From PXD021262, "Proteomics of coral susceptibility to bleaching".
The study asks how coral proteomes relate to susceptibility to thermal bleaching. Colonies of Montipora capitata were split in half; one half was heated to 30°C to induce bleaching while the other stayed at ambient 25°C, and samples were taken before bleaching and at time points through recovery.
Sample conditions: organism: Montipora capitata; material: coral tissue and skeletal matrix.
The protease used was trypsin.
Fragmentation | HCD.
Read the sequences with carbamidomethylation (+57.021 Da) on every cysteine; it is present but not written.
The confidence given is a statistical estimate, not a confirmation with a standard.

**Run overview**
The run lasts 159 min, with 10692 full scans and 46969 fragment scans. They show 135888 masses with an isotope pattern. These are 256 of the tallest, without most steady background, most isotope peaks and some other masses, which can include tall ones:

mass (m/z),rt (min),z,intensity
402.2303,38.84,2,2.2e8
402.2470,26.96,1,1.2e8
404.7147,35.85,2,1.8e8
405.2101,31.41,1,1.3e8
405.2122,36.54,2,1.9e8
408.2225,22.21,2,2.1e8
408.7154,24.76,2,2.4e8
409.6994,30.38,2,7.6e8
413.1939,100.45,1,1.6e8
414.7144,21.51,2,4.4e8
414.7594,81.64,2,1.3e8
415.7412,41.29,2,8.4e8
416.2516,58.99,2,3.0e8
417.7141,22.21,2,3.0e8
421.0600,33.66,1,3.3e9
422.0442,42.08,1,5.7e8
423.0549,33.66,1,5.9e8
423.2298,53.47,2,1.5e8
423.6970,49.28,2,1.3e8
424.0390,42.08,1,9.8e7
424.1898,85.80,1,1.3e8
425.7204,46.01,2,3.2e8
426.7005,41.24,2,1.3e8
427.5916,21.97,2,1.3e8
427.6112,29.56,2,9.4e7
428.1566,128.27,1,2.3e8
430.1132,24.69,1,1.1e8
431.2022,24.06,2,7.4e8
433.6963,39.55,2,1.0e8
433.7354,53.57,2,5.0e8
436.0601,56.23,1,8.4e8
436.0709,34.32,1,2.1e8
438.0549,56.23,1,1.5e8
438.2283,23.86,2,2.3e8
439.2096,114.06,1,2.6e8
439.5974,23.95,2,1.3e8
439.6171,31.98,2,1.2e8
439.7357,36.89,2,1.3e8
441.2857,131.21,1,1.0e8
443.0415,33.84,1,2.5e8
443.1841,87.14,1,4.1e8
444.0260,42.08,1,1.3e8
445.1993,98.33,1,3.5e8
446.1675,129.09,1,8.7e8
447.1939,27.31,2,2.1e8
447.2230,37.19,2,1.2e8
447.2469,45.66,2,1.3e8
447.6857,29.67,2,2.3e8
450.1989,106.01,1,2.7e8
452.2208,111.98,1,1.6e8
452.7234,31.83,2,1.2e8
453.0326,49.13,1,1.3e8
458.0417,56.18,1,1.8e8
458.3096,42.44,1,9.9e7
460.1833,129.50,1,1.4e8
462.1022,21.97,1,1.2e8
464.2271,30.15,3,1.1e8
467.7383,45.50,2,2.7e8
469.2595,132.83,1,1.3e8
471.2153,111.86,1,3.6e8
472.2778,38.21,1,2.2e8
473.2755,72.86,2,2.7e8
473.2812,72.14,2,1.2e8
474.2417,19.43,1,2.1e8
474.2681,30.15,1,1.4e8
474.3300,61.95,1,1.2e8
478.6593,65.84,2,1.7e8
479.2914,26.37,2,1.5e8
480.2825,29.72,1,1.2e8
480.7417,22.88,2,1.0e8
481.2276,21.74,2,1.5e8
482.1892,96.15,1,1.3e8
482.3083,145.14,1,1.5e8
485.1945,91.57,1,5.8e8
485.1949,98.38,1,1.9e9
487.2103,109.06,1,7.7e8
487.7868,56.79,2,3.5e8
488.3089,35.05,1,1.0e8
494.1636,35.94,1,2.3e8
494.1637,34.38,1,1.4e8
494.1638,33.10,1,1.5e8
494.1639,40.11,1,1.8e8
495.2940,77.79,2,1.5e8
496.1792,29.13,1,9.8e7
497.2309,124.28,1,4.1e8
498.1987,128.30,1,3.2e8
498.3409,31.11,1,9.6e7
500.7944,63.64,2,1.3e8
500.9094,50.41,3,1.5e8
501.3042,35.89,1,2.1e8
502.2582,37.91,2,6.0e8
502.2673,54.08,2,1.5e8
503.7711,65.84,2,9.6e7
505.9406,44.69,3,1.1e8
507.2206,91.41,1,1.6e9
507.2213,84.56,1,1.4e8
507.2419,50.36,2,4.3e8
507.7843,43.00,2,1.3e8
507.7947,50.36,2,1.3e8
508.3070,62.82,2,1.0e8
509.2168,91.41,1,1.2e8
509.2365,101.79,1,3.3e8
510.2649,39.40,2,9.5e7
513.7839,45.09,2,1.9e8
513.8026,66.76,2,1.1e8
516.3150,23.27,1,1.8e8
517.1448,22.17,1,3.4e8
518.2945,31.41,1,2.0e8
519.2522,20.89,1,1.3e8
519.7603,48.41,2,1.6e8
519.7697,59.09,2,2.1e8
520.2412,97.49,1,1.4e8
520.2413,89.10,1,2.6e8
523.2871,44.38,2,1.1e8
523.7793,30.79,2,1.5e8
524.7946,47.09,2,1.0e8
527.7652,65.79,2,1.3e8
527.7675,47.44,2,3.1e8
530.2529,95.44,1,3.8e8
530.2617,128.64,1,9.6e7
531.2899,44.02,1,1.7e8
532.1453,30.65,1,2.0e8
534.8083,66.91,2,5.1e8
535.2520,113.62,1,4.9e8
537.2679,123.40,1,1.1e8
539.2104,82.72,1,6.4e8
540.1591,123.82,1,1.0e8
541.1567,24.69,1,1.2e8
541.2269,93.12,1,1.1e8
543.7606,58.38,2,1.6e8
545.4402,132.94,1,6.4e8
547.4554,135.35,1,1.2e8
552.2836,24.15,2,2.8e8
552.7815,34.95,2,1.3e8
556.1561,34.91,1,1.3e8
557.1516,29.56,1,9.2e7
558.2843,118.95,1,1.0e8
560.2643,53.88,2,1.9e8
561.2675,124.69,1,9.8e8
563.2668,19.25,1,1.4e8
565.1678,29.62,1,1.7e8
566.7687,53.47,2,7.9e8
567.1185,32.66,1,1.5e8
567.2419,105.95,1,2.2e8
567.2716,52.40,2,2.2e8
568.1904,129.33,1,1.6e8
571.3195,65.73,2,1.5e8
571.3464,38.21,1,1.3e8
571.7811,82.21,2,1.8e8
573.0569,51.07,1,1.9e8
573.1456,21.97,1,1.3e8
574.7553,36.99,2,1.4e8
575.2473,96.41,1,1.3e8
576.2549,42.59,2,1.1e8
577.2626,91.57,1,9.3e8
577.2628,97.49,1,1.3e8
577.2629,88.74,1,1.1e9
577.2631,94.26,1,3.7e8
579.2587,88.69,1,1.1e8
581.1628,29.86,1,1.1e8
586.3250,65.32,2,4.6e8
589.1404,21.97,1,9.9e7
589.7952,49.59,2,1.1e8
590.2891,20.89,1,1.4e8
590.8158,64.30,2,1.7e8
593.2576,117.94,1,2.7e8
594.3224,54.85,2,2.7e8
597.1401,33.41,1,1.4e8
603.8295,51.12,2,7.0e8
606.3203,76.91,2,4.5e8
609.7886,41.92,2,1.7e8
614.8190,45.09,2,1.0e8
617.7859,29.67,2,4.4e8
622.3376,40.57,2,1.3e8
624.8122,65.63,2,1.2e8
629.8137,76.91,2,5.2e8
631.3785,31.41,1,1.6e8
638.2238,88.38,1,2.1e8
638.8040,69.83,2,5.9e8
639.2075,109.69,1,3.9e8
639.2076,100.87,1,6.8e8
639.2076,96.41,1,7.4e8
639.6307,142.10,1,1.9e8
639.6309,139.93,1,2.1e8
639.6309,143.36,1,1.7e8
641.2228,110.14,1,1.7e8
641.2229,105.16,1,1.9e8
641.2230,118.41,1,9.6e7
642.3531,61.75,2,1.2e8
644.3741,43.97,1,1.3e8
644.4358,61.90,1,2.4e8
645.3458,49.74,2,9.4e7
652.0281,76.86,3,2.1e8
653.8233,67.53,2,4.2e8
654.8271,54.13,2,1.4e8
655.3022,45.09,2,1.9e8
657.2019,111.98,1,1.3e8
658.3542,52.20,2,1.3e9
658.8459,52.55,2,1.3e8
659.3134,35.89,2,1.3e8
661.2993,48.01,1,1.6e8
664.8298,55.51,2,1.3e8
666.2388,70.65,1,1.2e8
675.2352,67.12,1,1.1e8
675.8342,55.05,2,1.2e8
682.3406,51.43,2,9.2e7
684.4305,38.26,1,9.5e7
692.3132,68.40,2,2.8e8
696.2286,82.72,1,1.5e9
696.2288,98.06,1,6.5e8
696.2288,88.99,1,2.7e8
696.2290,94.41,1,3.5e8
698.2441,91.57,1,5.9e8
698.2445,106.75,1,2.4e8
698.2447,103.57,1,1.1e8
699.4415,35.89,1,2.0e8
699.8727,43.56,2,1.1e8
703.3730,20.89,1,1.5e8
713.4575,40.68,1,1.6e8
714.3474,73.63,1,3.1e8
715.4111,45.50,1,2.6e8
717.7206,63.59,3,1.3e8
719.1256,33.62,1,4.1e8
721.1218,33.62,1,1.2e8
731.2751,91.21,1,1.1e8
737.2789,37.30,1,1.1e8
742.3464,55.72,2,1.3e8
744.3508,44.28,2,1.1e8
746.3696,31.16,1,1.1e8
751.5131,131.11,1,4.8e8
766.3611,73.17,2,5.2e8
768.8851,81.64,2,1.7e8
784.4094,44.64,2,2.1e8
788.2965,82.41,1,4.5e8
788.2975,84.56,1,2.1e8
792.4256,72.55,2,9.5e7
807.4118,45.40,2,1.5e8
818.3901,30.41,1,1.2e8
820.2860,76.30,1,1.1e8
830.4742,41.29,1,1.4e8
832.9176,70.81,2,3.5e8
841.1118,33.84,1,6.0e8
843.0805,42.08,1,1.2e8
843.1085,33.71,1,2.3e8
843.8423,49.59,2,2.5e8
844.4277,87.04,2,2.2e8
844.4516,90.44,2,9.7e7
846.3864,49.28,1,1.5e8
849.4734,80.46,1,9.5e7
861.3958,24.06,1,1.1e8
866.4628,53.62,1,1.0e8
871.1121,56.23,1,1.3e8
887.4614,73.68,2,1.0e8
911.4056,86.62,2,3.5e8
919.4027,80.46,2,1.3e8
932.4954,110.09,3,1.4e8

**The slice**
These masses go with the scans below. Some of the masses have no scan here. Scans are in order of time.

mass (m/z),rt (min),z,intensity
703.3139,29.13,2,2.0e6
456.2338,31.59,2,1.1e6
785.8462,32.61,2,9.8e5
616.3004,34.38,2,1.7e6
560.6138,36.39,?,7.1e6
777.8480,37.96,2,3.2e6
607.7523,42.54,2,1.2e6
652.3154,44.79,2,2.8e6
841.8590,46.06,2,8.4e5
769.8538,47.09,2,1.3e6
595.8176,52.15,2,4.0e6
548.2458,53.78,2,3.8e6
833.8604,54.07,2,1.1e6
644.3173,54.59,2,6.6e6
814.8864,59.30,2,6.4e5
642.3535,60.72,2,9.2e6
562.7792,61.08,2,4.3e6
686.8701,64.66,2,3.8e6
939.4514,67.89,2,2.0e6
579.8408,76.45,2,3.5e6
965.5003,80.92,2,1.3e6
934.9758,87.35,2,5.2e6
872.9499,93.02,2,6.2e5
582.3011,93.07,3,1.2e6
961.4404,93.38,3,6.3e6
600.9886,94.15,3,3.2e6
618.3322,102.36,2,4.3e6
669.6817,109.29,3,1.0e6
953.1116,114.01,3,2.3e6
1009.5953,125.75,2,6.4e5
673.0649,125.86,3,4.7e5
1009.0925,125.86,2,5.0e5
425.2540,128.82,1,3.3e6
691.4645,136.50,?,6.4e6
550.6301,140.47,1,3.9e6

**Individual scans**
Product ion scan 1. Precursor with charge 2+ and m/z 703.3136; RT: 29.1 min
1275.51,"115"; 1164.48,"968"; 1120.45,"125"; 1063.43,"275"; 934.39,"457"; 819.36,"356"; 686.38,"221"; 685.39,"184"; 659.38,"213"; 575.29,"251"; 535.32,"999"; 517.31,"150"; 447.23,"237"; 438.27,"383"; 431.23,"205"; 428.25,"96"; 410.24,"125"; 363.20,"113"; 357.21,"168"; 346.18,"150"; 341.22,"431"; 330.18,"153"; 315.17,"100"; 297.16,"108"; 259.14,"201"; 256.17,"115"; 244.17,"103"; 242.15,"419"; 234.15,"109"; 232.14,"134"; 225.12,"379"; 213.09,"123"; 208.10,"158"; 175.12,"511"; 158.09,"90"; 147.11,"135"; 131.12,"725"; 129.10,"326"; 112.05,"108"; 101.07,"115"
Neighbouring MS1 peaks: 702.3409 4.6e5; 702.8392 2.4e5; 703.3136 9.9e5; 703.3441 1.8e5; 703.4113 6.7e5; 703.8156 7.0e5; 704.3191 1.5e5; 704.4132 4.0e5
Candidate: LQTEDDEQTNGR
Reliability: 99%
What each peak is:
ion	m/z
y1	175.12
y2	232.14
y3	346.18
y4	447.23
y5	575.29
y7	819.36
y8	934.39
y9	1063.43
y10	1164.48
b2	242.15
y1-17	158.09
y11-17	1275.51
b2-17	225.12
immonium Q	101.07

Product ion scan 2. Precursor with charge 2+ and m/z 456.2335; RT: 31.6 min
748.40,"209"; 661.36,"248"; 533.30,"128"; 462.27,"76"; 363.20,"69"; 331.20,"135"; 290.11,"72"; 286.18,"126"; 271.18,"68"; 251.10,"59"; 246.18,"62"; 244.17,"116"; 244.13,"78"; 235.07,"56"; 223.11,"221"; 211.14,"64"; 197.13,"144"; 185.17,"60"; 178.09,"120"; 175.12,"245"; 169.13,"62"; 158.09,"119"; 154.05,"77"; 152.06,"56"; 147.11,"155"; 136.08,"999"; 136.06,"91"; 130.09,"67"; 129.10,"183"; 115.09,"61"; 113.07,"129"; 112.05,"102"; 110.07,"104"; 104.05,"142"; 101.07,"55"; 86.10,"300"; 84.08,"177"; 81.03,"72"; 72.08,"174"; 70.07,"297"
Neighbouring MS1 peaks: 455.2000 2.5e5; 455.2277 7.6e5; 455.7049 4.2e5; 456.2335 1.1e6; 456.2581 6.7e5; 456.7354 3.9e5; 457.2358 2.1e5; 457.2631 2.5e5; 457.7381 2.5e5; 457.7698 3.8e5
Candidate: YSGAAVSTR
Reliability: 99%
What each peak is:
ion	m/z
y1	175.12
y3	363.20
y4	462.27
y5	533.30
y7	661.36
y8	748.40
b2	251.10
y1-17	158.09
b3-18	290.11
a2	223.11
immonium V	72.08
immonium Y	136.08

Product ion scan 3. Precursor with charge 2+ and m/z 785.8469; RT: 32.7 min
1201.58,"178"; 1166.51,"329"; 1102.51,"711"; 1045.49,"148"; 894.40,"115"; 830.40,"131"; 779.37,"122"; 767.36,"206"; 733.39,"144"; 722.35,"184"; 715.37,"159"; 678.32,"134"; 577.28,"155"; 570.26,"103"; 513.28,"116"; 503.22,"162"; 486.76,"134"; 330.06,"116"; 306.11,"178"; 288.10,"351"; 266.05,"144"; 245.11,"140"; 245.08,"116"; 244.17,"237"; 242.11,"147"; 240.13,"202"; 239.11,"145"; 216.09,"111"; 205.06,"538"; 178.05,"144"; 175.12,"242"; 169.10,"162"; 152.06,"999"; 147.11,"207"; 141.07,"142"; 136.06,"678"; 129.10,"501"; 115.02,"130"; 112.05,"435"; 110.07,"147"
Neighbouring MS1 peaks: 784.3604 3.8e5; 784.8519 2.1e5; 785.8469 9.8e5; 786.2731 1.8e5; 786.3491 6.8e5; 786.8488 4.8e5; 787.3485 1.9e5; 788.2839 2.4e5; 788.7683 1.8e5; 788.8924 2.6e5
Candidate: M(ox)GTVGSQDTTGPM(ox)TR
Reliability: 99%
What each peak is:
ion	m/z
y1	175.12
y5	577.28
y6	678.32
y7	779.37
y8	894.40
y11	1166.51
b2	205.06
b3	306.11
y5-64	513.28
y7-64	715.37
y8-64	830.40
y10-64	1045.49
y11-64	1102.51
y12-64	1201.58
b2-64	141.07
b3-64	242.11
b3-18	288.10

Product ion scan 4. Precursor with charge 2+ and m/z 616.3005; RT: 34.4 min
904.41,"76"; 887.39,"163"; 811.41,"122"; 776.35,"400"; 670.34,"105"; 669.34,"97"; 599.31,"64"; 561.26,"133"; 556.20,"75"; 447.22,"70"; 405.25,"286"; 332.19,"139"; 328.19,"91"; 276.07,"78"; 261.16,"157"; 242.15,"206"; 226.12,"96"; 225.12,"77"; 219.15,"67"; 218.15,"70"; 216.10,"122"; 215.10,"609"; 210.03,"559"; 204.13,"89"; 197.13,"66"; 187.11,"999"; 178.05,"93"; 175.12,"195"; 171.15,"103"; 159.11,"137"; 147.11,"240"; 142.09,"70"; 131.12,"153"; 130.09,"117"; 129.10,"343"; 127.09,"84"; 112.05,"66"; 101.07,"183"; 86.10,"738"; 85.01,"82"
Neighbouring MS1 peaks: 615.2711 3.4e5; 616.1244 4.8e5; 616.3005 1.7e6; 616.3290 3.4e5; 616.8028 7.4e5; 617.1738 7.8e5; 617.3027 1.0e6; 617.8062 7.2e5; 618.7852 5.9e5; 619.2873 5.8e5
Candidate: DVLQSQNDANK
Reliability: 99%
What each peak is:
ion	m/z
y1	147.11
y2	261.16
y3	332.19
y4	447.22
y5	561.26
y7	776.35
y8	904.41
b2	215.10
b3	328.19
y1-18	129.10
y1-17	130.09
y8-17	887.39
a2	187.11
internal-QS	216.10
internal-LQ	242.15
immonium L/I	86.10
immonium Q	101.07

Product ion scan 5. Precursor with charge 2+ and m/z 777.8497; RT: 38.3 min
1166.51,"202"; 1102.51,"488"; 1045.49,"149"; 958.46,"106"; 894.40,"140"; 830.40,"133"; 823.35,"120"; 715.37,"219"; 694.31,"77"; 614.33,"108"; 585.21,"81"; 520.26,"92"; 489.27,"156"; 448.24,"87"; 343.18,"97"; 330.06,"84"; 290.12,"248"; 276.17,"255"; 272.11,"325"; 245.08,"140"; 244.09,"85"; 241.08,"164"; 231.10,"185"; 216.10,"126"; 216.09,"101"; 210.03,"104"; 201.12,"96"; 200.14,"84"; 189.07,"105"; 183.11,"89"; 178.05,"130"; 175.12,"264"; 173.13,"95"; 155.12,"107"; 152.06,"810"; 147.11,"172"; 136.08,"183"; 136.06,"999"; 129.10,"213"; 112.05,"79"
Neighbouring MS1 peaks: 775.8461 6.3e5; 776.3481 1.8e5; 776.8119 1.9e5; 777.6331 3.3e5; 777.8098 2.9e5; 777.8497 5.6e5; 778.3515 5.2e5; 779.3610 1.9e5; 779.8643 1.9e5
Compared with scan 3, this peptide measures about 15.99 Da lighter. The peaks in common include scan 3's y1, y8 and y11. Moved by the same mass: scan 3's b2 to 189.07, b3 to 290.12.
Candidate: MGTVGSQDTTGPM(ox)TR
Reliability: 99%
What each peak is:
ion	m/z
y1	175.12
y2	276.17
y4	520.26
y8	894.40
y11	1166.51
b2	189.07
b3	290.12
y6-64	614.33
y7-64	715.37
y8-64	830.40
y9-64	958.46
y10-64	1045.49
y11-64	1102.51
b3-18	272.11

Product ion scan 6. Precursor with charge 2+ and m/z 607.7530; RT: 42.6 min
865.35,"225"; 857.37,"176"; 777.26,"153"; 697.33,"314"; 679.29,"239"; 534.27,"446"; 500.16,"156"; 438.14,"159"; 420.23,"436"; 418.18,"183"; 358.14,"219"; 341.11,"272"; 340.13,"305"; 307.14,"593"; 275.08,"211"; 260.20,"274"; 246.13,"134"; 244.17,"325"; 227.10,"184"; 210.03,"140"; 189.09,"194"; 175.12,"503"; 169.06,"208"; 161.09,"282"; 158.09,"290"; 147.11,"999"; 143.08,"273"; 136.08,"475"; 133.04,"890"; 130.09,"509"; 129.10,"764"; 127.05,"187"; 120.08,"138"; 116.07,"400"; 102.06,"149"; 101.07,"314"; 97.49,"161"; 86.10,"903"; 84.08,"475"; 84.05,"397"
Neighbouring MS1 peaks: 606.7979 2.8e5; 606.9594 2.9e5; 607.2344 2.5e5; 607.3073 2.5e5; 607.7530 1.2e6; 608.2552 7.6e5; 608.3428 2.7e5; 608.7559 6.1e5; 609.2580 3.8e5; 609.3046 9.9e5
Candidate: QGGDCYNCLK
Reliability: 99%
What each peak is:
ion	m/z
y1	147.11
y2	260.20
y3	420.23
y4	534.27
y5	697.33
y6	857.37
b4	358.14
y1-18	129.10
y1-17	130.09
b2-17	169.06
b4-18	340.13
b4-17	341.11
b5-18	500.16
b7-18	777.26
a1	101.07
a2	158.09
internal-NC	275.08
internal-CYN	438.14
immonium Q-17	84.05
immonium K-17	84.08
immonium L/I	86.10
immonium C(cam)	133.04
immonium Y	136.08

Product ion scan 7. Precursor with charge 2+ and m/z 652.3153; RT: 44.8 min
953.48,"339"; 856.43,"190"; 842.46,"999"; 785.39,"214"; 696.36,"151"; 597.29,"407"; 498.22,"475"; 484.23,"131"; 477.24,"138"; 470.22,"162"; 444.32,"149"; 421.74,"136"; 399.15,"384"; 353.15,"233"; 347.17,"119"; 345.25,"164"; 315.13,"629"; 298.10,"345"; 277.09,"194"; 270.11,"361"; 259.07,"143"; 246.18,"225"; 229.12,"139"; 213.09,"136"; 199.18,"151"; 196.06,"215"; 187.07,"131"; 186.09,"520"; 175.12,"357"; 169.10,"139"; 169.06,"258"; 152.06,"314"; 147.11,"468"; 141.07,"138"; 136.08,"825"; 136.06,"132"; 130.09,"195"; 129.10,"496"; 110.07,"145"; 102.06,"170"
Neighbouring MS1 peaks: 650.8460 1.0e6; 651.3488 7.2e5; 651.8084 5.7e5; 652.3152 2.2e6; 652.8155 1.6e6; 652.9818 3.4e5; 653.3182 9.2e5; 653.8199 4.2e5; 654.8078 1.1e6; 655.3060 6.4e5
Candidate: ANEM(ox)PGDEVVVK
Reliability: 99%
What each peak is:
ion	m/z
y1	147.11
y2	246.18
y3	345.25
y4	444.32
y8	842.46
y8^2	421.74
b2	186.09
b3	315.13
y1-18	129.10
y1-17	130.09
b2-17	169.06
b3-17	298.10
internal-PGD	270.11
internal-PGDE	399.15
internal-PGDEV	498.22
internal-PGDEVV	597.29
immonium E	102.06

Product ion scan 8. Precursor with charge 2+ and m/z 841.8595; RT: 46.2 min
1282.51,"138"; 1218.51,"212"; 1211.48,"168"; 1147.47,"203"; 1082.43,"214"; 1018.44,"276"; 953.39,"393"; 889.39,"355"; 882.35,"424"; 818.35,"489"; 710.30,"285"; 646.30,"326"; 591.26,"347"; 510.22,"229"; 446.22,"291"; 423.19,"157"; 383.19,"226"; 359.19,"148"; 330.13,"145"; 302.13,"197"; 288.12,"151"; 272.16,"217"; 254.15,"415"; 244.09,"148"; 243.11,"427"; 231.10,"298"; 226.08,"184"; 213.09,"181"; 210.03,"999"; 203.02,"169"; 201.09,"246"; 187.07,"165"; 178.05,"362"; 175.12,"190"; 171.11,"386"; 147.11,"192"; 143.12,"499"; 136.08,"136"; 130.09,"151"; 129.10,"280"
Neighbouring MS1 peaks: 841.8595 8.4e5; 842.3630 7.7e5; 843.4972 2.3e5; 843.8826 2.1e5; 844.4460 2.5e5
Candidate: GLTEAEEAGDAESM(ox)EK
Reliability: 99%
What each peak is:
ion	m/z
y1	147.11
y3	423.19
y4	510.22
y6	710.30
y8	882.35
y9	953.39
y10	1082.43
y11	1211.48
y12	1282.51
b2	171.11
b3	272.16
y1-18	129.10
y1-17	130.09
y3-64	359.19
y4-64	446.22
y6-64	646.30
y8-64	818.35
y9-64	889.39
y10-64	1018.44
y11-64	1147.47
y12-64	1218.51
b3-18	254.15
b4-18	383.19
a2	143.12
internal-AGD	244.09
internal-AES	288.12
internal-TEA	302.13
internal-EAE	330.13

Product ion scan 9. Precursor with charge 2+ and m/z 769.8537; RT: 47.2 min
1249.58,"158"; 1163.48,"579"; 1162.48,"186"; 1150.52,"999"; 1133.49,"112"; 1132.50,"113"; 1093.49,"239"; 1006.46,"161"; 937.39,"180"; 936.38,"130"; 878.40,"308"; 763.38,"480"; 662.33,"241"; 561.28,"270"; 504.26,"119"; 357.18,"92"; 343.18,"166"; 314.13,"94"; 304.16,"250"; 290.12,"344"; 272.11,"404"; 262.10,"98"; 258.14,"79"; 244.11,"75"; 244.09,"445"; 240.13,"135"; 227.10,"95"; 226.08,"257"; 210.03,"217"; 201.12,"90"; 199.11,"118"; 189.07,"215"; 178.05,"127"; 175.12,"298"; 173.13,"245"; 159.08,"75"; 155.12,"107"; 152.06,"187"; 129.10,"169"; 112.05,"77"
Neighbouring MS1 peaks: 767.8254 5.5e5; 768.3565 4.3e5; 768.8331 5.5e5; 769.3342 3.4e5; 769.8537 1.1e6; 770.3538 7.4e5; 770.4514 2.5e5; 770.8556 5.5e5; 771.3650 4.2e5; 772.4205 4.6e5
Against scan 5, this peptide measures about 15.99 Da lighter. The peaks in common include scan 5's b2, b3 and y1. Shifted by that mass: scan 5's y4 to 504.26, y8 to 878.40, y11 to 1150.52.
Candidate: MGTVGSQDTTGPMTR
Reliability: 99%
What each peak is:
ion	m/z
y1	175.12
y4	504.26
y5	561.28
y6	662.33
y7	763.38
y8	878.40
y9	1006.46
y10	1093.49
y11	1150.52
y12	1249.58
b2	189.07
b3	290.12
b12	1132.50
y11-17	1133.49
b3-18	272.11
internal-GT	159.08
internal-TV-28	173.13
internal-TV	201.12
internal-GTV-18	240.13
internal-QD	244.09
internal-GTV	258.14
internal-TTGP	357.18

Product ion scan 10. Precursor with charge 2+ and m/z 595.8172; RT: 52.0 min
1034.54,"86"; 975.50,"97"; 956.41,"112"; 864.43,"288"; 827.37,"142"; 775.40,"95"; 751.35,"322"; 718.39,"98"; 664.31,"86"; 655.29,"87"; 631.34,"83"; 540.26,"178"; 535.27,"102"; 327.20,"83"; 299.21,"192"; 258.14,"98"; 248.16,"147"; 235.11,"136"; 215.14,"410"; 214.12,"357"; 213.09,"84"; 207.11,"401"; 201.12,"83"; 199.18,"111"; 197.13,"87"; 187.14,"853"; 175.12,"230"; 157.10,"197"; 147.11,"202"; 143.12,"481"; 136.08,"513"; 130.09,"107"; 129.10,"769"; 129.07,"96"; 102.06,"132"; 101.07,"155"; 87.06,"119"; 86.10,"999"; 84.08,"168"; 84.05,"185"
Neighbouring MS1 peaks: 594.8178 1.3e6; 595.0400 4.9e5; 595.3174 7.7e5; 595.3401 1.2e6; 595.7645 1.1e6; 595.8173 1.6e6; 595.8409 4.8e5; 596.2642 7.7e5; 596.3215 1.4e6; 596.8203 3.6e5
Candidate: GVGIISEGTETK
Reliability: 99%
What each peak is:
ion	m/z
y1	147.11
y2	248.16
y5	535.27
y6	664.31
y7	751.35
y8	864.43
y10	1034.54
b2	157.10
b3	214.12
b4	327.20
y1-17	130.09
a2	129.10
a4	299.21
internal-IS	201.12
immonium E-18	84.05
immonium K-17	84.08
immonium L/I	86.10
immonium E	102.06

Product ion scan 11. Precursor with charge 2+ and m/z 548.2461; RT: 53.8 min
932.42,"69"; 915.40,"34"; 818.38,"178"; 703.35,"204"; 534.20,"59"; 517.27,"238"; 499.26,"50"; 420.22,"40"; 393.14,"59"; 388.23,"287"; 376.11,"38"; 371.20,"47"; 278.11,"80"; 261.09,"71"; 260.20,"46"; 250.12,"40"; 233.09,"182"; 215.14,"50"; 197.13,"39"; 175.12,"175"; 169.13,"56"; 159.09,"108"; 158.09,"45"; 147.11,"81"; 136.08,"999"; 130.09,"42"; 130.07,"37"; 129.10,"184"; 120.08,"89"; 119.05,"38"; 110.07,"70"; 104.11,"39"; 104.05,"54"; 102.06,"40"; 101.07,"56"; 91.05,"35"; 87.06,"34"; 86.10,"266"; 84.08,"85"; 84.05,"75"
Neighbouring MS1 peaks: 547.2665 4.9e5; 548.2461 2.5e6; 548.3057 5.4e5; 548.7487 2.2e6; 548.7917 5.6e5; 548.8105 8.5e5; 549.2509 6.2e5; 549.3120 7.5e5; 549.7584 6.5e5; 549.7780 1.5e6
Candidate: YNDWEGGVR
Reliability: 99%
What each peak is:
ion	m/z
y1	175.12
y4	388.23
y5	517.27
y6	703.35
y7	818.38
y8	932.42
b2	278.11
b3	393.14
y1-17	158.09
y4-17	371.20
y5-18	499.26
y8-17	915.40
b2-17	261.09
b3-17	376.11
a2	250.12
immonium E-18	84.05
immonium N	87.06
immonium E	102.06
immonium Y	136.08
immonium W	159.09

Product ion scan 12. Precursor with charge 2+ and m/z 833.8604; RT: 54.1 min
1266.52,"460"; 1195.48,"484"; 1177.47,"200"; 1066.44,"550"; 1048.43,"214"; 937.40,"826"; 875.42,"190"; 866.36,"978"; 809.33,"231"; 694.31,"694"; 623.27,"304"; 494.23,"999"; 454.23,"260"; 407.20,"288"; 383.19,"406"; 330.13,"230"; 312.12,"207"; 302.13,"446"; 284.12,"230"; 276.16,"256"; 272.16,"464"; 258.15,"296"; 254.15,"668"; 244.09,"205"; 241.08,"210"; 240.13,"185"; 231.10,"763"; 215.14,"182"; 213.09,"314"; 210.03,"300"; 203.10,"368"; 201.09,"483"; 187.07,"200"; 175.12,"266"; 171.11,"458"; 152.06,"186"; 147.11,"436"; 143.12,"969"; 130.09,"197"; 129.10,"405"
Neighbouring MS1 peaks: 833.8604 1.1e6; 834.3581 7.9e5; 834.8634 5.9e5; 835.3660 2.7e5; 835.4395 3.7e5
Compared with scan 8, this peptide measures about 16.00 Da lighter. Recurring here: that scan's b2, b3 and y1. Moved by the same mass: scan 8's y3 to 407.20, y4 to 494.23, y6 to 694.31, y8 to 866.36, y9 to 937.40.
Candidate: GLTEAEEAGDAESMEK
Reliability: 99%
What each peak is:
ion	m/z
y1	147.11
y2	276.16
y3	407.20
y4	494.23
y5	623.27
y6	694.31
y7	809.33
y8	866.36
y9	937.40
y10	1066.44
y11	1195.48
y12	1266.52
b2	171.11
b3	272.16
y1-18	129.10
y1-17	130.09
y2-18	258.15
y10-18	1048.43
y11-18	1177.47
b3-18	254.15
b4-18	383.19
b5-18	454.23
a2	143.12
internal-DA	187.07
internal-EA	201.09
internal-TE-28	203.10
internal-TE-18	213.09
internal-LT	215.14
internal-TE	231.10
internal-AGD	244.09
internal-TEA-18	284.12
internal-TEA	302.13
internal-EAE-18	312.12
internal-EAE	330.13

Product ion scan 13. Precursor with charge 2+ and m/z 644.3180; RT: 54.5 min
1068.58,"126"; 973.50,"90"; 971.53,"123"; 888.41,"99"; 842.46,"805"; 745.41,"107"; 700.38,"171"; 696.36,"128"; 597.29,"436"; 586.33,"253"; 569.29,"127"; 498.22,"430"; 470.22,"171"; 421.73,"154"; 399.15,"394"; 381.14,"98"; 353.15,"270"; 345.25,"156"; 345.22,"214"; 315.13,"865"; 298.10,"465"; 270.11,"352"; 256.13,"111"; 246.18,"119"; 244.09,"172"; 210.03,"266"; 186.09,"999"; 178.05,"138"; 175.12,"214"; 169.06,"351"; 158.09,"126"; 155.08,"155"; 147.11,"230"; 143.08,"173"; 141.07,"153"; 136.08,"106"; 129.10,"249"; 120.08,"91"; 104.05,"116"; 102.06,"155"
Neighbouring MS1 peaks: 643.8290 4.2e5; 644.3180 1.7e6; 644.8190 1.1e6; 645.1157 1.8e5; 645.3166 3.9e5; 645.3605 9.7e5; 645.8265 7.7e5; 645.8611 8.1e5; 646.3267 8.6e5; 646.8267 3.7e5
Relative to scan 7, this peptide measures about 15.99 Da lighter. The peaks in common include that scan's b2, b3, y1, y2, y3, y8 and y8^2.
Candidate: ANEMPGDEVVVK
Reliability: 99%
What each peak is:
ion	m/z
y1	147.11
y2	246.18
y3	345.25
y7	745.41
y8	842.46
y8^2	421.73
y9	973.50
b2	186.09
b3	315.13
y1-18	129.10
b2-17	169.06
b3-17	298.10
a2	158.09
internal-PG	155.08
internal-NE	244.09
internal-PGD	270.11
internal-PGDE	399.15
internal-PGDEV	498.22
internal-PGDEVV	597.29
immonium E	102.06
immonium M	104.05

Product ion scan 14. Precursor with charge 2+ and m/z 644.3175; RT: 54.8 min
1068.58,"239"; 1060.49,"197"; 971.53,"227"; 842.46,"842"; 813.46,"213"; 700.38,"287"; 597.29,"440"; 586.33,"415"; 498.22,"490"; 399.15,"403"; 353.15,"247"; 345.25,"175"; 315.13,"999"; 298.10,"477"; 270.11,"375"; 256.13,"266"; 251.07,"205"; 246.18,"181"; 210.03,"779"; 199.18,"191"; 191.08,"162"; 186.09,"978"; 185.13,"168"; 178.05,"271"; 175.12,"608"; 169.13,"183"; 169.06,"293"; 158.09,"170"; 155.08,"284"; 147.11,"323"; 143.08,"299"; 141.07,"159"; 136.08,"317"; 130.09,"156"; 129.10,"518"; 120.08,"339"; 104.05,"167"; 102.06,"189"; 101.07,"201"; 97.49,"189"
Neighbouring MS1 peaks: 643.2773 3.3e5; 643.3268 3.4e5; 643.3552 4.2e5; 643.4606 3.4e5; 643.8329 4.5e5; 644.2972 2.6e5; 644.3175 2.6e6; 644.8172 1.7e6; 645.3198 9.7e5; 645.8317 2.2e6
The same precursor as scan 13 and at about the same time. Recurring here: that scan's b2, b3, y1, y2, y3 and y8.
Candidate: ANEMPGDEVVVK
Reliability: 99%
What each peak is:
ion	m/z
y1	147.11
y2	246.18
y3	345.25
y8	842.46
b2	186.09
b3	315.13
y1-18	129.10
y1-17	130.09
b2-17	169.06
b3-17	298.10
a2	158.09
internal-PGD	270.11
internal-PGDE	399.15
internal-PGDEV	498.22
internal-PGDEVV	597.29
immonium E	102.06
immonium M	104.05

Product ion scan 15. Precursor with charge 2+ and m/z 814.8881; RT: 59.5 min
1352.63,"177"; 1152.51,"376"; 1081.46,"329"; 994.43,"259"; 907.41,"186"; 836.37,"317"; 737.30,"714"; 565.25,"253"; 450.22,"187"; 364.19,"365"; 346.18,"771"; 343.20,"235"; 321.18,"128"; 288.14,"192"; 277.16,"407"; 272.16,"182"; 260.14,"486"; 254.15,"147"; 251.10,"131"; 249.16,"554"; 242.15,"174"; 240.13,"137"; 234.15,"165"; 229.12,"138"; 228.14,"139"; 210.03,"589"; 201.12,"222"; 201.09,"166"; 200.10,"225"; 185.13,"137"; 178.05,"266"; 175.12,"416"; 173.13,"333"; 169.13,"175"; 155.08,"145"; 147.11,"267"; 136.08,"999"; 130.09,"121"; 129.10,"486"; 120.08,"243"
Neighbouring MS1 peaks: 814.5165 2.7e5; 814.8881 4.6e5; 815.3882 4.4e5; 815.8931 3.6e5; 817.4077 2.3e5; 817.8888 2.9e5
Candidate: LYSIASSAVGDDESSK
Reliability: 99%
What each peak is:
ion	m/z
y1	147.11
y2	234.15
y3	321.18
y4	450.22
y5	565.25
y7	737.30
y8	836.37
y9	907.41
y10	994.43
y11	1081.46
y12	1152.51
y14	1352.63
b2	277.16
b3	364.19
y1-18	129.10
y1-17	130.09
b3-18	346.18
a2	249.16
internal-SI-28	173.13
internal-IA	185.13
internal-SI	201.12
internal-AVG	228.14
internal-YS	251.10
internal-SIA-18	254.15
internal-SIA	272.16
immonium Y	136.08

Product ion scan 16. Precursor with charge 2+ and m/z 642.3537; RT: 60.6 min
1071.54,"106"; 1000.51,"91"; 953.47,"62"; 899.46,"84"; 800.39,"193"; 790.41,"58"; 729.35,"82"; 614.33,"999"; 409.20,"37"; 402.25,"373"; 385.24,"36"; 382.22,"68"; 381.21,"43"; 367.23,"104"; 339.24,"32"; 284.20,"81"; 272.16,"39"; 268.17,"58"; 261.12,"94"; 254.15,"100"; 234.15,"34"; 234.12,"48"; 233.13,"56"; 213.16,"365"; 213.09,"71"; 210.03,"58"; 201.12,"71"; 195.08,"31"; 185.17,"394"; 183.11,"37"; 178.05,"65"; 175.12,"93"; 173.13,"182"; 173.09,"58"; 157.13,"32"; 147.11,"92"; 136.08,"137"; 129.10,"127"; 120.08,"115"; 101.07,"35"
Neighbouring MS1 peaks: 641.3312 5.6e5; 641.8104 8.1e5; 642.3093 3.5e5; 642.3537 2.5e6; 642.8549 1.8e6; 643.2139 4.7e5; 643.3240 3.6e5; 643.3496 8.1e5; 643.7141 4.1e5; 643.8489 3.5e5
Candidate: VLATVADPN(deam)LGGR
Reliability: 98%
What each peak is:
ion	m/z
y1	175.12
y4	402.25
y6	614.33
y7	729.35
y8	800.39
y9	899.46
y10	1000.51
y11	1071.54
b2	213.16
b3	284.20
b4	385.24
b4-18	367.23
a2	185.17
internal-AT	173.09
internal-TV-28	173.13
internal-TV-18	183.11
internal-TV	201.12
internal-DP	213.09
internal-ATV-18	254.15
internal-ATV	272.16

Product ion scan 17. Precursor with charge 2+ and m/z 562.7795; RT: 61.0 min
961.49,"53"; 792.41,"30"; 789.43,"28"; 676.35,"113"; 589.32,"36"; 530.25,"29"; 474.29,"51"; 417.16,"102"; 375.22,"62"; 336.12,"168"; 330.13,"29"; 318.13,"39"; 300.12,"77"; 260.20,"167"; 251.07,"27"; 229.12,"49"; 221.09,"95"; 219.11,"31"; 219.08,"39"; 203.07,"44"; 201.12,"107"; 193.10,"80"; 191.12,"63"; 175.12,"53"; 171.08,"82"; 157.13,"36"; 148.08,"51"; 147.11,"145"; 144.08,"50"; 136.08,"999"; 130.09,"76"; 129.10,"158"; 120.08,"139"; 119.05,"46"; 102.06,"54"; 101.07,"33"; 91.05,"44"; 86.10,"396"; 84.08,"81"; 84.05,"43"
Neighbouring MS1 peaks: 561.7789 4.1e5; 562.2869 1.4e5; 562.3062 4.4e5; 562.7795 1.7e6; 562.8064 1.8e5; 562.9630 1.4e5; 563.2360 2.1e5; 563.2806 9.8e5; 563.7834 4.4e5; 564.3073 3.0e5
Candidate: YGDISDVDLK
Reliability: 99%
What each peak is:
ion	m/z
y1	147.11
y2	260.20
y3	375.22
y4	474.29
y5	589.32
y6	676.35
y7	789.43
y9	961.49
b2	221.09
b3	336.12
y1-18	129.10
y1-17	130.09
a2	193.10
internal-IS	201.12
internal-SD	203.07
internal-DI	229.12
internal-DVD	330.13
internal-SDVD	417.16
immonium K-17	84.08
immonium L/I	86.10
immonium Y	136.08

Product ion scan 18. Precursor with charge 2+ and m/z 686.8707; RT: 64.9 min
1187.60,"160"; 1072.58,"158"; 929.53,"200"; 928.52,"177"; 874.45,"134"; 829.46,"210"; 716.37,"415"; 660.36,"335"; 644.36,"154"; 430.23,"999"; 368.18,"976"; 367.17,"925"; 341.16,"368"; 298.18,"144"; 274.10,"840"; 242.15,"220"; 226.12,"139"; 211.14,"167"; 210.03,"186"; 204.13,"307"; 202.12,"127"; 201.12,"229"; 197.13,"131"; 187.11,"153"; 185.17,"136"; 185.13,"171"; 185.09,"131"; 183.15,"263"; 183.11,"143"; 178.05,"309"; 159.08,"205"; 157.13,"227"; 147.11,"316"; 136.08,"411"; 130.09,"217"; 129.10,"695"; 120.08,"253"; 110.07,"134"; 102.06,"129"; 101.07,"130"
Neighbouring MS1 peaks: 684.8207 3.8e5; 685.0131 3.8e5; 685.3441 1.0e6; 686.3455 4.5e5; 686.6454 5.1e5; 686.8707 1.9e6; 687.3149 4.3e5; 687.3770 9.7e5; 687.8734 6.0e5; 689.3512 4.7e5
Candidate: TGDVAATITLPEGK
Reliability: 99%
What each peak is:
ion	m/z
y1	147.11
y2	204.13
y4	430.23
y6	644.36
y9	929.53
b2	159.08
b3	274.10
y1-18	129.10
y1-17	130.09
y2-17	187.11
internal-VAA	242.15
immonium E	102.06

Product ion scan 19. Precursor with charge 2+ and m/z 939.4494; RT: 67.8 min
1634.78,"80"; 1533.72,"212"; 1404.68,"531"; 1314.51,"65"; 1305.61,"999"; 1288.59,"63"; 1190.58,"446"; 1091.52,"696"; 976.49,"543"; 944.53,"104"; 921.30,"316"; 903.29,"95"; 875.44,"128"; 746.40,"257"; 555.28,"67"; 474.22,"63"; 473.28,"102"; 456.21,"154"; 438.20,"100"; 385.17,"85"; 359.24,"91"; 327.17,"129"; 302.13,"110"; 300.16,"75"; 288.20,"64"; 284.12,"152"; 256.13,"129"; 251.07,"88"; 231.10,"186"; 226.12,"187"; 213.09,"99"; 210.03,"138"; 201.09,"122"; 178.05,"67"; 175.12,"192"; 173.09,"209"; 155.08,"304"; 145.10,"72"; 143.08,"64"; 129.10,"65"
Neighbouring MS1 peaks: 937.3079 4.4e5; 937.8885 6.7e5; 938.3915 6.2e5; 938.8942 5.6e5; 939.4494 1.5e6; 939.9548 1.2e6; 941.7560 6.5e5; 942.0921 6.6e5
Candidate: ATATEVDVDTECINAIR
Reliability: 99%
What each peak is:
ion	m/z
y1	175.12
y2	288.20
y3	359.24
y4	473.28
y6	746.40
y7	875.44
y8	976.49
y9	1091.52
y10	1190.58
y11	1305.61
y12	1404.68
y13	1533.72
y14	1634.78
b2	173.09
b5	474.22
y11-17	1288.59
b2-18	155.08
b3-18	226.12
b4-18	327.17
b5-18	456.21
b6-18	555.28
a2	145.10
internal-TE-18	213.09
internal-TE	231.10
internal-ATE-18	284.12
internal-ATE	302.13

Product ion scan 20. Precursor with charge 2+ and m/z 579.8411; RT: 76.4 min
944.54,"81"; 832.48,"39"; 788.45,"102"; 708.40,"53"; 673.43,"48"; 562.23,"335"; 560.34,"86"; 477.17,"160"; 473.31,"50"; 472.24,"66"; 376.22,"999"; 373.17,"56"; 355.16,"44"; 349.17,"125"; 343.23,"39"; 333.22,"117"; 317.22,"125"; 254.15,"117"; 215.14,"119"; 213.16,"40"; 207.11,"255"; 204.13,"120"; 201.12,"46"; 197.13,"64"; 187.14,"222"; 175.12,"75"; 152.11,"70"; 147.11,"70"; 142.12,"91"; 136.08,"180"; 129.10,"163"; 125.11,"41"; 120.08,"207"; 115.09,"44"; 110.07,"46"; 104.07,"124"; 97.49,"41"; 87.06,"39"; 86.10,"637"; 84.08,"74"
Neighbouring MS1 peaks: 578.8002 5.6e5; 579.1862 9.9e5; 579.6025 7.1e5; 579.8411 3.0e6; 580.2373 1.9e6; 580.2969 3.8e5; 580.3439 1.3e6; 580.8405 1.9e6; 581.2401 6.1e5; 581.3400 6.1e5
Candidate: LTGVDLSGVLGK
Reliability: 99%
What each peak is:
ion	m/z
y1	147.11
y2	204.13
y3	317.22
y5	473.31
y6	560.34
y7	673.43
y8	788.45
y10	944.54
b2	215.14
y1-18	129.10
b2-18	197.13
b3-18	254.15
a2	187.14
internal-TGVD	373.17
immonium K-17	84.08
immonium L/I	86.10

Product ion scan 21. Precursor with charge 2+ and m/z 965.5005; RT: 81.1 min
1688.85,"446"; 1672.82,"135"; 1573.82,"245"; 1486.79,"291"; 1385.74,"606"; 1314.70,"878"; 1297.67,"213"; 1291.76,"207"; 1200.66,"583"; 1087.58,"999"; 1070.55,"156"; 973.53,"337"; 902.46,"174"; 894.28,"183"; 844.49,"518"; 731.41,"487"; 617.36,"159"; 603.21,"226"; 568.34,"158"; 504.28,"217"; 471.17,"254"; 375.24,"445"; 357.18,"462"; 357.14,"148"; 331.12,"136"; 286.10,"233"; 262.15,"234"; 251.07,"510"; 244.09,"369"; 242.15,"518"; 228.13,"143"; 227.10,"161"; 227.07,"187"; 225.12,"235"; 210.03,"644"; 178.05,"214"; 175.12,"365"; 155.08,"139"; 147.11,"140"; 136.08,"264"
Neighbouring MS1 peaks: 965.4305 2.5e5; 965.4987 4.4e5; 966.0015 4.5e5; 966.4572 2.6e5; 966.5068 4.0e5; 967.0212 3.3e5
Candidate: LQDSTANLNELNLELSR
Reliability: 99%
What each peak is:
ion	m/z
y1	175.12
y2	262.15
y3	375.24
y4	504.28
y5	617.36
y6	731.41
y7	844.49
y8	973.53
y9	1087.58
y10	1200.66
y11	1314.70
y12	1385.74
y13	1486.79
y14	1573.82
y15	1688.85
b2	242.15
b3	357.18
y9-17	1070.55
y11-17	1297.67
b2-17	225.12
internal-NL	228.13
internal-QD	244.09
internal-QDS	331.12

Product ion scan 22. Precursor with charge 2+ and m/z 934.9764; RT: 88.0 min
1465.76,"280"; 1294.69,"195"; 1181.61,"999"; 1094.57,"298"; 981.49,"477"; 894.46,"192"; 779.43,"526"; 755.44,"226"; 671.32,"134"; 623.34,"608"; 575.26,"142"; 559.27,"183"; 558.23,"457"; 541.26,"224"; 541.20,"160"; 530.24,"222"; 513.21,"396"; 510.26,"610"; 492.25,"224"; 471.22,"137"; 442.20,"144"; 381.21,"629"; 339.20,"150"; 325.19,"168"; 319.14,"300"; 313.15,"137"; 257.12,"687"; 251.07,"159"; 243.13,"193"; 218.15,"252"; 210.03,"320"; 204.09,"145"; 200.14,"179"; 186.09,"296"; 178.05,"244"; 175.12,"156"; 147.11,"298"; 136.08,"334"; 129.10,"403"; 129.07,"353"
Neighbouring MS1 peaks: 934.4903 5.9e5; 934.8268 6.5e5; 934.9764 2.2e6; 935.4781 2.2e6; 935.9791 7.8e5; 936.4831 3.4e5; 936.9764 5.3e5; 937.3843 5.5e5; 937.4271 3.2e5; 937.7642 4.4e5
Candidate: AGQFGNISLSDGVIEYAK
Reliability: 99%
What each peak is:
ion	m/z
y1	147.11
y2	218.15
y3	381.21
y4	510.26
y5	623.34
y7	779.43
y8	894.46
y9	981.49
y10	1094.57
y11	1181.61
y12	1294.69
y14	1465.76
b2	129.07
b3	257.12
b6	575.26
y1-18	129.10
y2-18	200.14
y4-18	492.25
b6-17	558.23
b7-17	671.32
internal-GQ	186.09
internal-IE	243.13
internal-FGN	319.14
immonium Y	136.08

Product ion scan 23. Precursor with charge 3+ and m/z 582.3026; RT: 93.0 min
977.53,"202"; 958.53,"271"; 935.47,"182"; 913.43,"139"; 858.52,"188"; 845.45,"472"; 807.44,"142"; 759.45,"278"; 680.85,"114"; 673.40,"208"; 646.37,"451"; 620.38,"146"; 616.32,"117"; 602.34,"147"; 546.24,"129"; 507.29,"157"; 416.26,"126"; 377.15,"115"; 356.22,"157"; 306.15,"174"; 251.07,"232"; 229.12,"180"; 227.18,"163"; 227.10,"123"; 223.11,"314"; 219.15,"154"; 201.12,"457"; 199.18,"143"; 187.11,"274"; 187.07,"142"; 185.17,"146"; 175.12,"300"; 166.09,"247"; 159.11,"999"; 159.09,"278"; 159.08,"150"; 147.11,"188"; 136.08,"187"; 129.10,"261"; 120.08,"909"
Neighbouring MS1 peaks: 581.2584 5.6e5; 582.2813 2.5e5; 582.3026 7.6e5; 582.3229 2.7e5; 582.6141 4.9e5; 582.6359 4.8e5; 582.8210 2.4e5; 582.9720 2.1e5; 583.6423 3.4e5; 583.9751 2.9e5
Candidate: ADVVESWIGDKEGIAR
Reliability: 99%
What each peak is:
ion	m/z
y1	175.12
y4	416.26
y6	673.40
y8	845.45
y9	958.53
y11^2	616.32
y12^2	680.85
b2	187.07
a2	159.08
immonium W	159.09

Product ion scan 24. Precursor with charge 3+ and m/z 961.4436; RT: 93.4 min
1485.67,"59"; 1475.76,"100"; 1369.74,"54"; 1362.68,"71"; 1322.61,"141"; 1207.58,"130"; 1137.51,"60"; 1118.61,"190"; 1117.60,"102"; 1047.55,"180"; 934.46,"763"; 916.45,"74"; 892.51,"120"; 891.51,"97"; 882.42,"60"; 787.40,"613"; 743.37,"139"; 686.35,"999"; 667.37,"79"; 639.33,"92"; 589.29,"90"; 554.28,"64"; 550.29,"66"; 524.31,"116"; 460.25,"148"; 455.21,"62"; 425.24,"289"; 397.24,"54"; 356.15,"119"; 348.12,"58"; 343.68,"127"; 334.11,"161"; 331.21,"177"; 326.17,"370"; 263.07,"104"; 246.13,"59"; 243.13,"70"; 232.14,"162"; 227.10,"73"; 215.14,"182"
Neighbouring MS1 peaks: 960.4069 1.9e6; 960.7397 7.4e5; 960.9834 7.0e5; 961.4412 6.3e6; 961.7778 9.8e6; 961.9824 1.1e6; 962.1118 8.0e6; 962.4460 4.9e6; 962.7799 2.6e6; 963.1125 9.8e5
Candidate: EIPVEVVDNEDGTYDCLFTPEEVGR
Reliability: 99%
What each peak is:
ion	m/z
y2	232.14
y3	331.21
y4	460.25
y5	589.29
y6	686.35
y6^2	343.68
y7	787.40
y8	934.46
y9	1047.55
y10	1207.58
y11	1322.61
y12	1485.67
b2	243.13
b6	667.37
y8-18	916.45
b5-18	550.29
a2	215.14
internal-PE	227.10
internal-PVE	326.17
internal-PEE	356.15
internal-PVEV	425.24
internal-PEEV	455.21
internal-PVEVV	524.31
internal-PVEVVD	639.33

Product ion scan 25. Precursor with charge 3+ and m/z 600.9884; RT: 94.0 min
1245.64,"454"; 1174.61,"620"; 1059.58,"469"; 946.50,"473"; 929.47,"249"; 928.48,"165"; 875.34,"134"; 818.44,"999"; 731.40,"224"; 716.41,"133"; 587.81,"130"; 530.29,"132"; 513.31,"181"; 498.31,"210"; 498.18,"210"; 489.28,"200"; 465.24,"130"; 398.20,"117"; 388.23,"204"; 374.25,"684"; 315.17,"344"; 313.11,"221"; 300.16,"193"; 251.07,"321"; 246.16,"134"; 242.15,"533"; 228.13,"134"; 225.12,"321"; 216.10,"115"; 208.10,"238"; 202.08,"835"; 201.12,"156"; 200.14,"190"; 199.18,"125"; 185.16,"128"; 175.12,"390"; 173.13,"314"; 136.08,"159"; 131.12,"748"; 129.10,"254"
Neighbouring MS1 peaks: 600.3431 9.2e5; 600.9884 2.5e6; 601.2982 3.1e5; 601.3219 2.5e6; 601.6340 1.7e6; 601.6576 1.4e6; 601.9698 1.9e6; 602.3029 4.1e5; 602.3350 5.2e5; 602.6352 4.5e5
Candidate: KIANEGEIQILTNDSR
Reliability: 80%
What each peak is:
ion	m/z
y1	175.12
y7	818.44
y8	946.50
y9	1059.58
y9^2	530.29
y11	1245.64
y8-18	928.48
y8-17	929.47
y8-17^2	465.24
internal-GEI	300.16

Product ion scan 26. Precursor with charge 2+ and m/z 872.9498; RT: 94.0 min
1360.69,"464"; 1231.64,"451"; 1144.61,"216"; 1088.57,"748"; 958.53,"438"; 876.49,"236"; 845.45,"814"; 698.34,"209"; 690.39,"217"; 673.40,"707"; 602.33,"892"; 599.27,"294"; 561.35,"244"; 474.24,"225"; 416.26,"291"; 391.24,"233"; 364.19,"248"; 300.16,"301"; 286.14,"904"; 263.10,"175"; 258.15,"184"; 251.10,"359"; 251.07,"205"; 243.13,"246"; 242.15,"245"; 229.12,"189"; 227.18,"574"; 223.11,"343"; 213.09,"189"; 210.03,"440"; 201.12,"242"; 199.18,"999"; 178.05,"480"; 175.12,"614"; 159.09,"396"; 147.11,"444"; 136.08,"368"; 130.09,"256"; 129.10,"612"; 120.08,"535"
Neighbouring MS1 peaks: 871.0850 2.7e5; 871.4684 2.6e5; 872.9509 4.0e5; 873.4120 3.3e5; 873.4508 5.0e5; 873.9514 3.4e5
Same neutral mass as scan 23, in a different charge state. Recurring here: that scan's y1, y4, y6, y8 and y9.
Candidate: ADVVESWIGDKEGIAR
Reliability: 99%
What each peak is:
ion	m/z
y1	175.12
y4	416.26
y6	673.40
y8	845.45
y9	958.53
y10	1144.61
y11	1231.64
y12	1360.69
b3	286.14
a3	258.15
internal-GIA	242.15
internal-EGI	300.16
immonium W	159.09

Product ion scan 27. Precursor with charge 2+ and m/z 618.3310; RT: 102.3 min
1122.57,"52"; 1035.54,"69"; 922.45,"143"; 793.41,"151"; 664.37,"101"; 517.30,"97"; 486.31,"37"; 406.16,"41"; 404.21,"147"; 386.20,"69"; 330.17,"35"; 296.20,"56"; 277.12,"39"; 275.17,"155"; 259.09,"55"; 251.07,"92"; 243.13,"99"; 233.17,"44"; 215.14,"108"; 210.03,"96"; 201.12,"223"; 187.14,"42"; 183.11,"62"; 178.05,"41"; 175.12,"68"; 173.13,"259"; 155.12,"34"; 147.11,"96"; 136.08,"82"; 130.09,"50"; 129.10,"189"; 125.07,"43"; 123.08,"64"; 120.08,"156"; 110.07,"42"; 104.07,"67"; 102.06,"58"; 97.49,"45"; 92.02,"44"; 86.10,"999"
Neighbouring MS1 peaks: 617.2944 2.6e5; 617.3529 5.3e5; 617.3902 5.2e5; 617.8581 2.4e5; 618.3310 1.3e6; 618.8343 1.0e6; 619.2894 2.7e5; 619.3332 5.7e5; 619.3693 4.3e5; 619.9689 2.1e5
Candidate: LSLEEFIEGAK
Reliability: 99%
What each peak is:
ion	m/z
y1	147.11
y3	275.17
y4	404.21
y5	517.30
y6	664.37
y7	793.41
y8	922.45
y9	1035.54
y10	1122.57
b2	201.12
y1-18	129.10
y1-17	130.09
y4-18	386.20
b2-18	183.11
b3-18	296.20
a2	173.13
internal-LE-28	215.14
internal-LE	243.13
internal-EE	259.09
internal-EF	277.12
internal-SLE	330.17
internal-EEF	406.16
immonium L/I	86.10
immonium E	102.06
immonium F	120.08

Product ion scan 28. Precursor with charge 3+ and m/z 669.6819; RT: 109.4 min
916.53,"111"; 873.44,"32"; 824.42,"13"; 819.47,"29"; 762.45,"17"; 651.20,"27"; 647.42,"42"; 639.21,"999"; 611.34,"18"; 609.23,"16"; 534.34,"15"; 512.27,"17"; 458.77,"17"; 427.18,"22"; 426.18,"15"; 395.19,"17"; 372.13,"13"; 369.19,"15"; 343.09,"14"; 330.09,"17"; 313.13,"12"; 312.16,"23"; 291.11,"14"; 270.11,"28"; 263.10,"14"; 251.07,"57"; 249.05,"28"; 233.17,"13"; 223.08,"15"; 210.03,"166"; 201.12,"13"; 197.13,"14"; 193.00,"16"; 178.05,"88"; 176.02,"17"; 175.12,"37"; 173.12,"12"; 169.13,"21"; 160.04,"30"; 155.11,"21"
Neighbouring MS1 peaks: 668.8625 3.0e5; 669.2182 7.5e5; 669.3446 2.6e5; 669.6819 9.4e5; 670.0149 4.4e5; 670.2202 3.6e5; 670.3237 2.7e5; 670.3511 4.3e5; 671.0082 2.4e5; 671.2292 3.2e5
Candidate: unidentified

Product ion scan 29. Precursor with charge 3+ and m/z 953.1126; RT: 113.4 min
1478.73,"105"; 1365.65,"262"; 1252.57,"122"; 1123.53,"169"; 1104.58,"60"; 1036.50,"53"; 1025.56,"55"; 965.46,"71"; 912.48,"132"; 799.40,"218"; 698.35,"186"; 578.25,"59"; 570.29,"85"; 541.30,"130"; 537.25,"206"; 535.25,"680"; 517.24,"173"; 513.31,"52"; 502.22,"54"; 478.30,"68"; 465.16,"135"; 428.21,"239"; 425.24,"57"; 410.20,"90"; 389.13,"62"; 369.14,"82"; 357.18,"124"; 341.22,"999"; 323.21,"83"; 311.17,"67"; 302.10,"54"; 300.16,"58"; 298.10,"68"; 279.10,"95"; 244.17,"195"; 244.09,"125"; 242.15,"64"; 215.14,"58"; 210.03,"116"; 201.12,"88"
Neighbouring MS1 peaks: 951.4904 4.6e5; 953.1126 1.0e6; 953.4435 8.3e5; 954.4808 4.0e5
Candidate: GEYDISDADIQNFYNSLLTGAGGDPPK
Reliability: 90%
What each peak is:
ion	m/z
y2	244.17
y3	341.22
y6	570.29
y8	698.35
y9	799.40
y10	912.48
y11	1025.56
b4	465.16
b5	578.25
y3-18	323.21
internal-ADI	300.16
internal-DAD	302.10
internal-DIQ	357.18
internal-SDAD	389.13
internal-ADIQ	428.21

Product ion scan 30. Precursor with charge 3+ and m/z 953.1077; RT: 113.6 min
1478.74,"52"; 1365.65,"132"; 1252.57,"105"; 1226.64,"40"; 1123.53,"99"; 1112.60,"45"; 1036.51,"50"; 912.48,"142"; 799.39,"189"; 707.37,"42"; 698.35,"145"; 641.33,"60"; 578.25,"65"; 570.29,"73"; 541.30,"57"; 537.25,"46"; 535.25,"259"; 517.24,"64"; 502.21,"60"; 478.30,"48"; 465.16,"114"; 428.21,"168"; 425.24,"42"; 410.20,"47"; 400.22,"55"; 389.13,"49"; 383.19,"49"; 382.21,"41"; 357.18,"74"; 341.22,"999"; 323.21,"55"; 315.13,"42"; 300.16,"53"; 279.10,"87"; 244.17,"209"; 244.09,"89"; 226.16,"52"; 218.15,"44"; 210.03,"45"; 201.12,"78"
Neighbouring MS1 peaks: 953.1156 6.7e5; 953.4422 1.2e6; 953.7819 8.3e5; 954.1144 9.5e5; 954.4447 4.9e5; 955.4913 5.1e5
Same precursor as scan 29 and at about the same time. Recurring here: that scan's b4, b5, y2, y3, y6, y8, y9 and y10.
Candidate: GEYDISDADIQNFYNSLLTGAGGDPPK
Reliability: 90%
What each peak is:
ion	m/z
y2	244.17
y3	341.22
y6	570.29
y7	641.33
y8	698.35
y9	799.39
y10	912.48
y12	1112.60
y13	1226.64
b4	465.16
b5	578.25
y2-18	226.16
y3-18	323.21
internal-IS	201.12
internal-YD	279.10
internal-ADI	300.16
internal-DIQ	357.18
internal-SDAD	389.13
internal-ADIQ	428.21

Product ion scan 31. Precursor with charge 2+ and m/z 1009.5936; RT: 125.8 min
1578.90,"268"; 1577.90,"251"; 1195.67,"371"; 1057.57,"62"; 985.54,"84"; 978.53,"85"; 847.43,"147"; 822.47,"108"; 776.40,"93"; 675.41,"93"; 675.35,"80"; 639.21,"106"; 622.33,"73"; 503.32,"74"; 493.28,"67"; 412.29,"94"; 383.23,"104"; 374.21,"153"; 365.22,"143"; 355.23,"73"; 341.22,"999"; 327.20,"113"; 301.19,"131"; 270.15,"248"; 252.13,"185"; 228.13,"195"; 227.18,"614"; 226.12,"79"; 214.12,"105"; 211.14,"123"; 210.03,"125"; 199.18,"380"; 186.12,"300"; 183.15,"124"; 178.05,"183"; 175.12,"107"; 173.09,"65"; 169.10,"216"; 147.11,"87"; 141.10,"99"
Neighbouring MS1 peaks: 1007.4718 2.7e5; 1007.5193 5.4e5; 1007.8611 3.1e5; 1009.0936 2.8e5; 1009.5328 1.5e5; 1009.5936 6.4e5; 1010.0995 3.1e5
Candidate: ILNVPATLPLYFTATALAK picked at isotope +1
Reliability: 99%
What each peak is:
ion	m/z
y1	147.11
y5	503.32
y7	675.41
y8	822.47
y9	985.54
y11	1195.67
y15	1577.90
b2	227.18
b3	341.22
a2	199.18
internal-PA-28	141.10
internal-PA	169.10
internal-AT	173.09
internal-LP-28	183.15
internal-NV-28	186.12
internal-LP	211.14
internal-NV	214.12
internal-LN	228.13
internal-PAT-18	252.13
internal-PAT	270.15
internal-LNV	327.20
internal-PLY	374.21
internal-PATL	383.23
internal-PLYFT	622.33
y15+i	1578.90

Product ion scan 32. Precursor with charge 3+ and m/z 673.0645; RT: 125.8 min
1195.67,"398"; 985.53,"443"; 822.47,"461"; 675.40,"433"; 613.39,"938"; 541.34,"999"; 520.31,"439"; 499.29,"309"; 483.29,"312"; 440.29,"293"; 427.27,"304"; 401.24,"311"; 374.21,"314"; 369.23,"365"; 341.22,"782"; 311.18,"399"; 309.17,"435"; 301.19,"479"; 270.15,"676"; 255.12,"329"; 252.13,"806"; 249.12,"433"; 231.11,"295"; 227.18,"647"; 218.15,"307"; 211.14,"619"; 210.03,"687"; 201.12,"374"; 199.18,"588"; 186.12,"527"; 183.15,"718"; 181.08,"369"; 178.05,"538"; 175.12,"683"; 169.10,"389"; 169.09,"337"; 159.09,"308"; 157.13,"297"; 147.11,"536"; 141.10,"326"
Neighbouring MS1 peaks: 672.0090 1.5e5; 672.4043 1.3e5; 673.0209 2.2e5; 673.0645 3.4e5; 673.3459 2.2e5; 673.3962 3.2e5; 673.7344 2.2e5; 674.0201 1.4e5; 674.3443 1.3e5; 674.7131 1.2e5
Candidate: ILNVPATLPLYFTATALAK
Reliability: 99%
What each peak is:
ion	m/z
y1	147.11
y2	218.15
y7	675.40
y8	822.47
y9	985.53
y11	1195.67
b2	227.18
b3	341.22
b4	440.29
y2-17	201.12
b5-17	520.31
a2	199.18
internal-PAT-18	252.13
internal-PAT	270.15
internal-PLY	374.21

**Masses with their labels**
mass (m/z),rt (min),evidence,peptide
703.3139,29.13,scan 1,LQTEDDEQTNGR
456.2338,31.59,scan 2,YSGAAVSTR
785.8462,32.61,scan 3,M(ox)GTVGSQDTTGPM(ox)TR
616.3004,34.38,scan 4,DVLQSQNDANK
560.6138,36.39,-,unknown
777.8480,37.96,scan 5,MGTVGSQDTTGPM(ox)TR
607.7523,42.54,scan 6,QGGDCYNCLK
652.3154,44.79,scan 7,ANEM(ox)PGDEVVVK
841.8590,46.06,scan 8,GLTEAEEAGDAESM(ox)EK
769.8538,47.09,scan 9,MGTVGSQDTTGPMTR
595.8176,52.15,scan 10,GVGIISEGTETK
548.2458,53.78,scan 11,YNDWEGGVR
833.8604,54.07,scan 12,GLTEAEEAGDAESMEK
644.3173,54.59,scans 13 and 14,ANEMPGDEVVVK
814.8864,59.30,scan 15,LYSIASSAVGDDESSK
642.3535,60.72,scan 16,VLATVADPN(deam)LGGR
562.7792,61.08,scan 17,YGDISDVDLK
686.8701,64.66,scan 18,TGDVAATITLPEGK
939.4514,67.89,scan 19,ATATEVDVDTECINAIR
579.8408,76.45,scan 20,LTGVDLSGVLGK
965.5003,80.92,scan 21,LQDSTANLNELNLELSR
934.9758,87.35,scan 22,AGQFGNISLSDGVIEYAK
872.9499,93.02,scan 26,ADVVESWIGDKEGIAR
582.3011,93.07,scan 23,ADVVESWIGDKEGIAR
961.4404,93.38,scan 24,EIPVEVVDNEDGTYDCLFTPEEVGR
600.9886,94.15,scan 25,KIANEGEIQILTNDSR (uncertain)
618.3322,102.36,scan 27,LSLEEFIEGAK
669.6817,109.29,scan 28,unknown
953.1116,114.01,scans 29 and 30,GEYDISDADIQNFYNSLLTGAGGDPPK
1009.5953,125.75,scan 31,ILNVPATLPLYFTATALAK picked at isotope +1
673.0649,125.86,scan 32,ILNVPATLPLYFTATALAK
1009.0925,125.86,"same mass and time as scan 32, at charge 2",ILNVPATLPLYFTATALAK
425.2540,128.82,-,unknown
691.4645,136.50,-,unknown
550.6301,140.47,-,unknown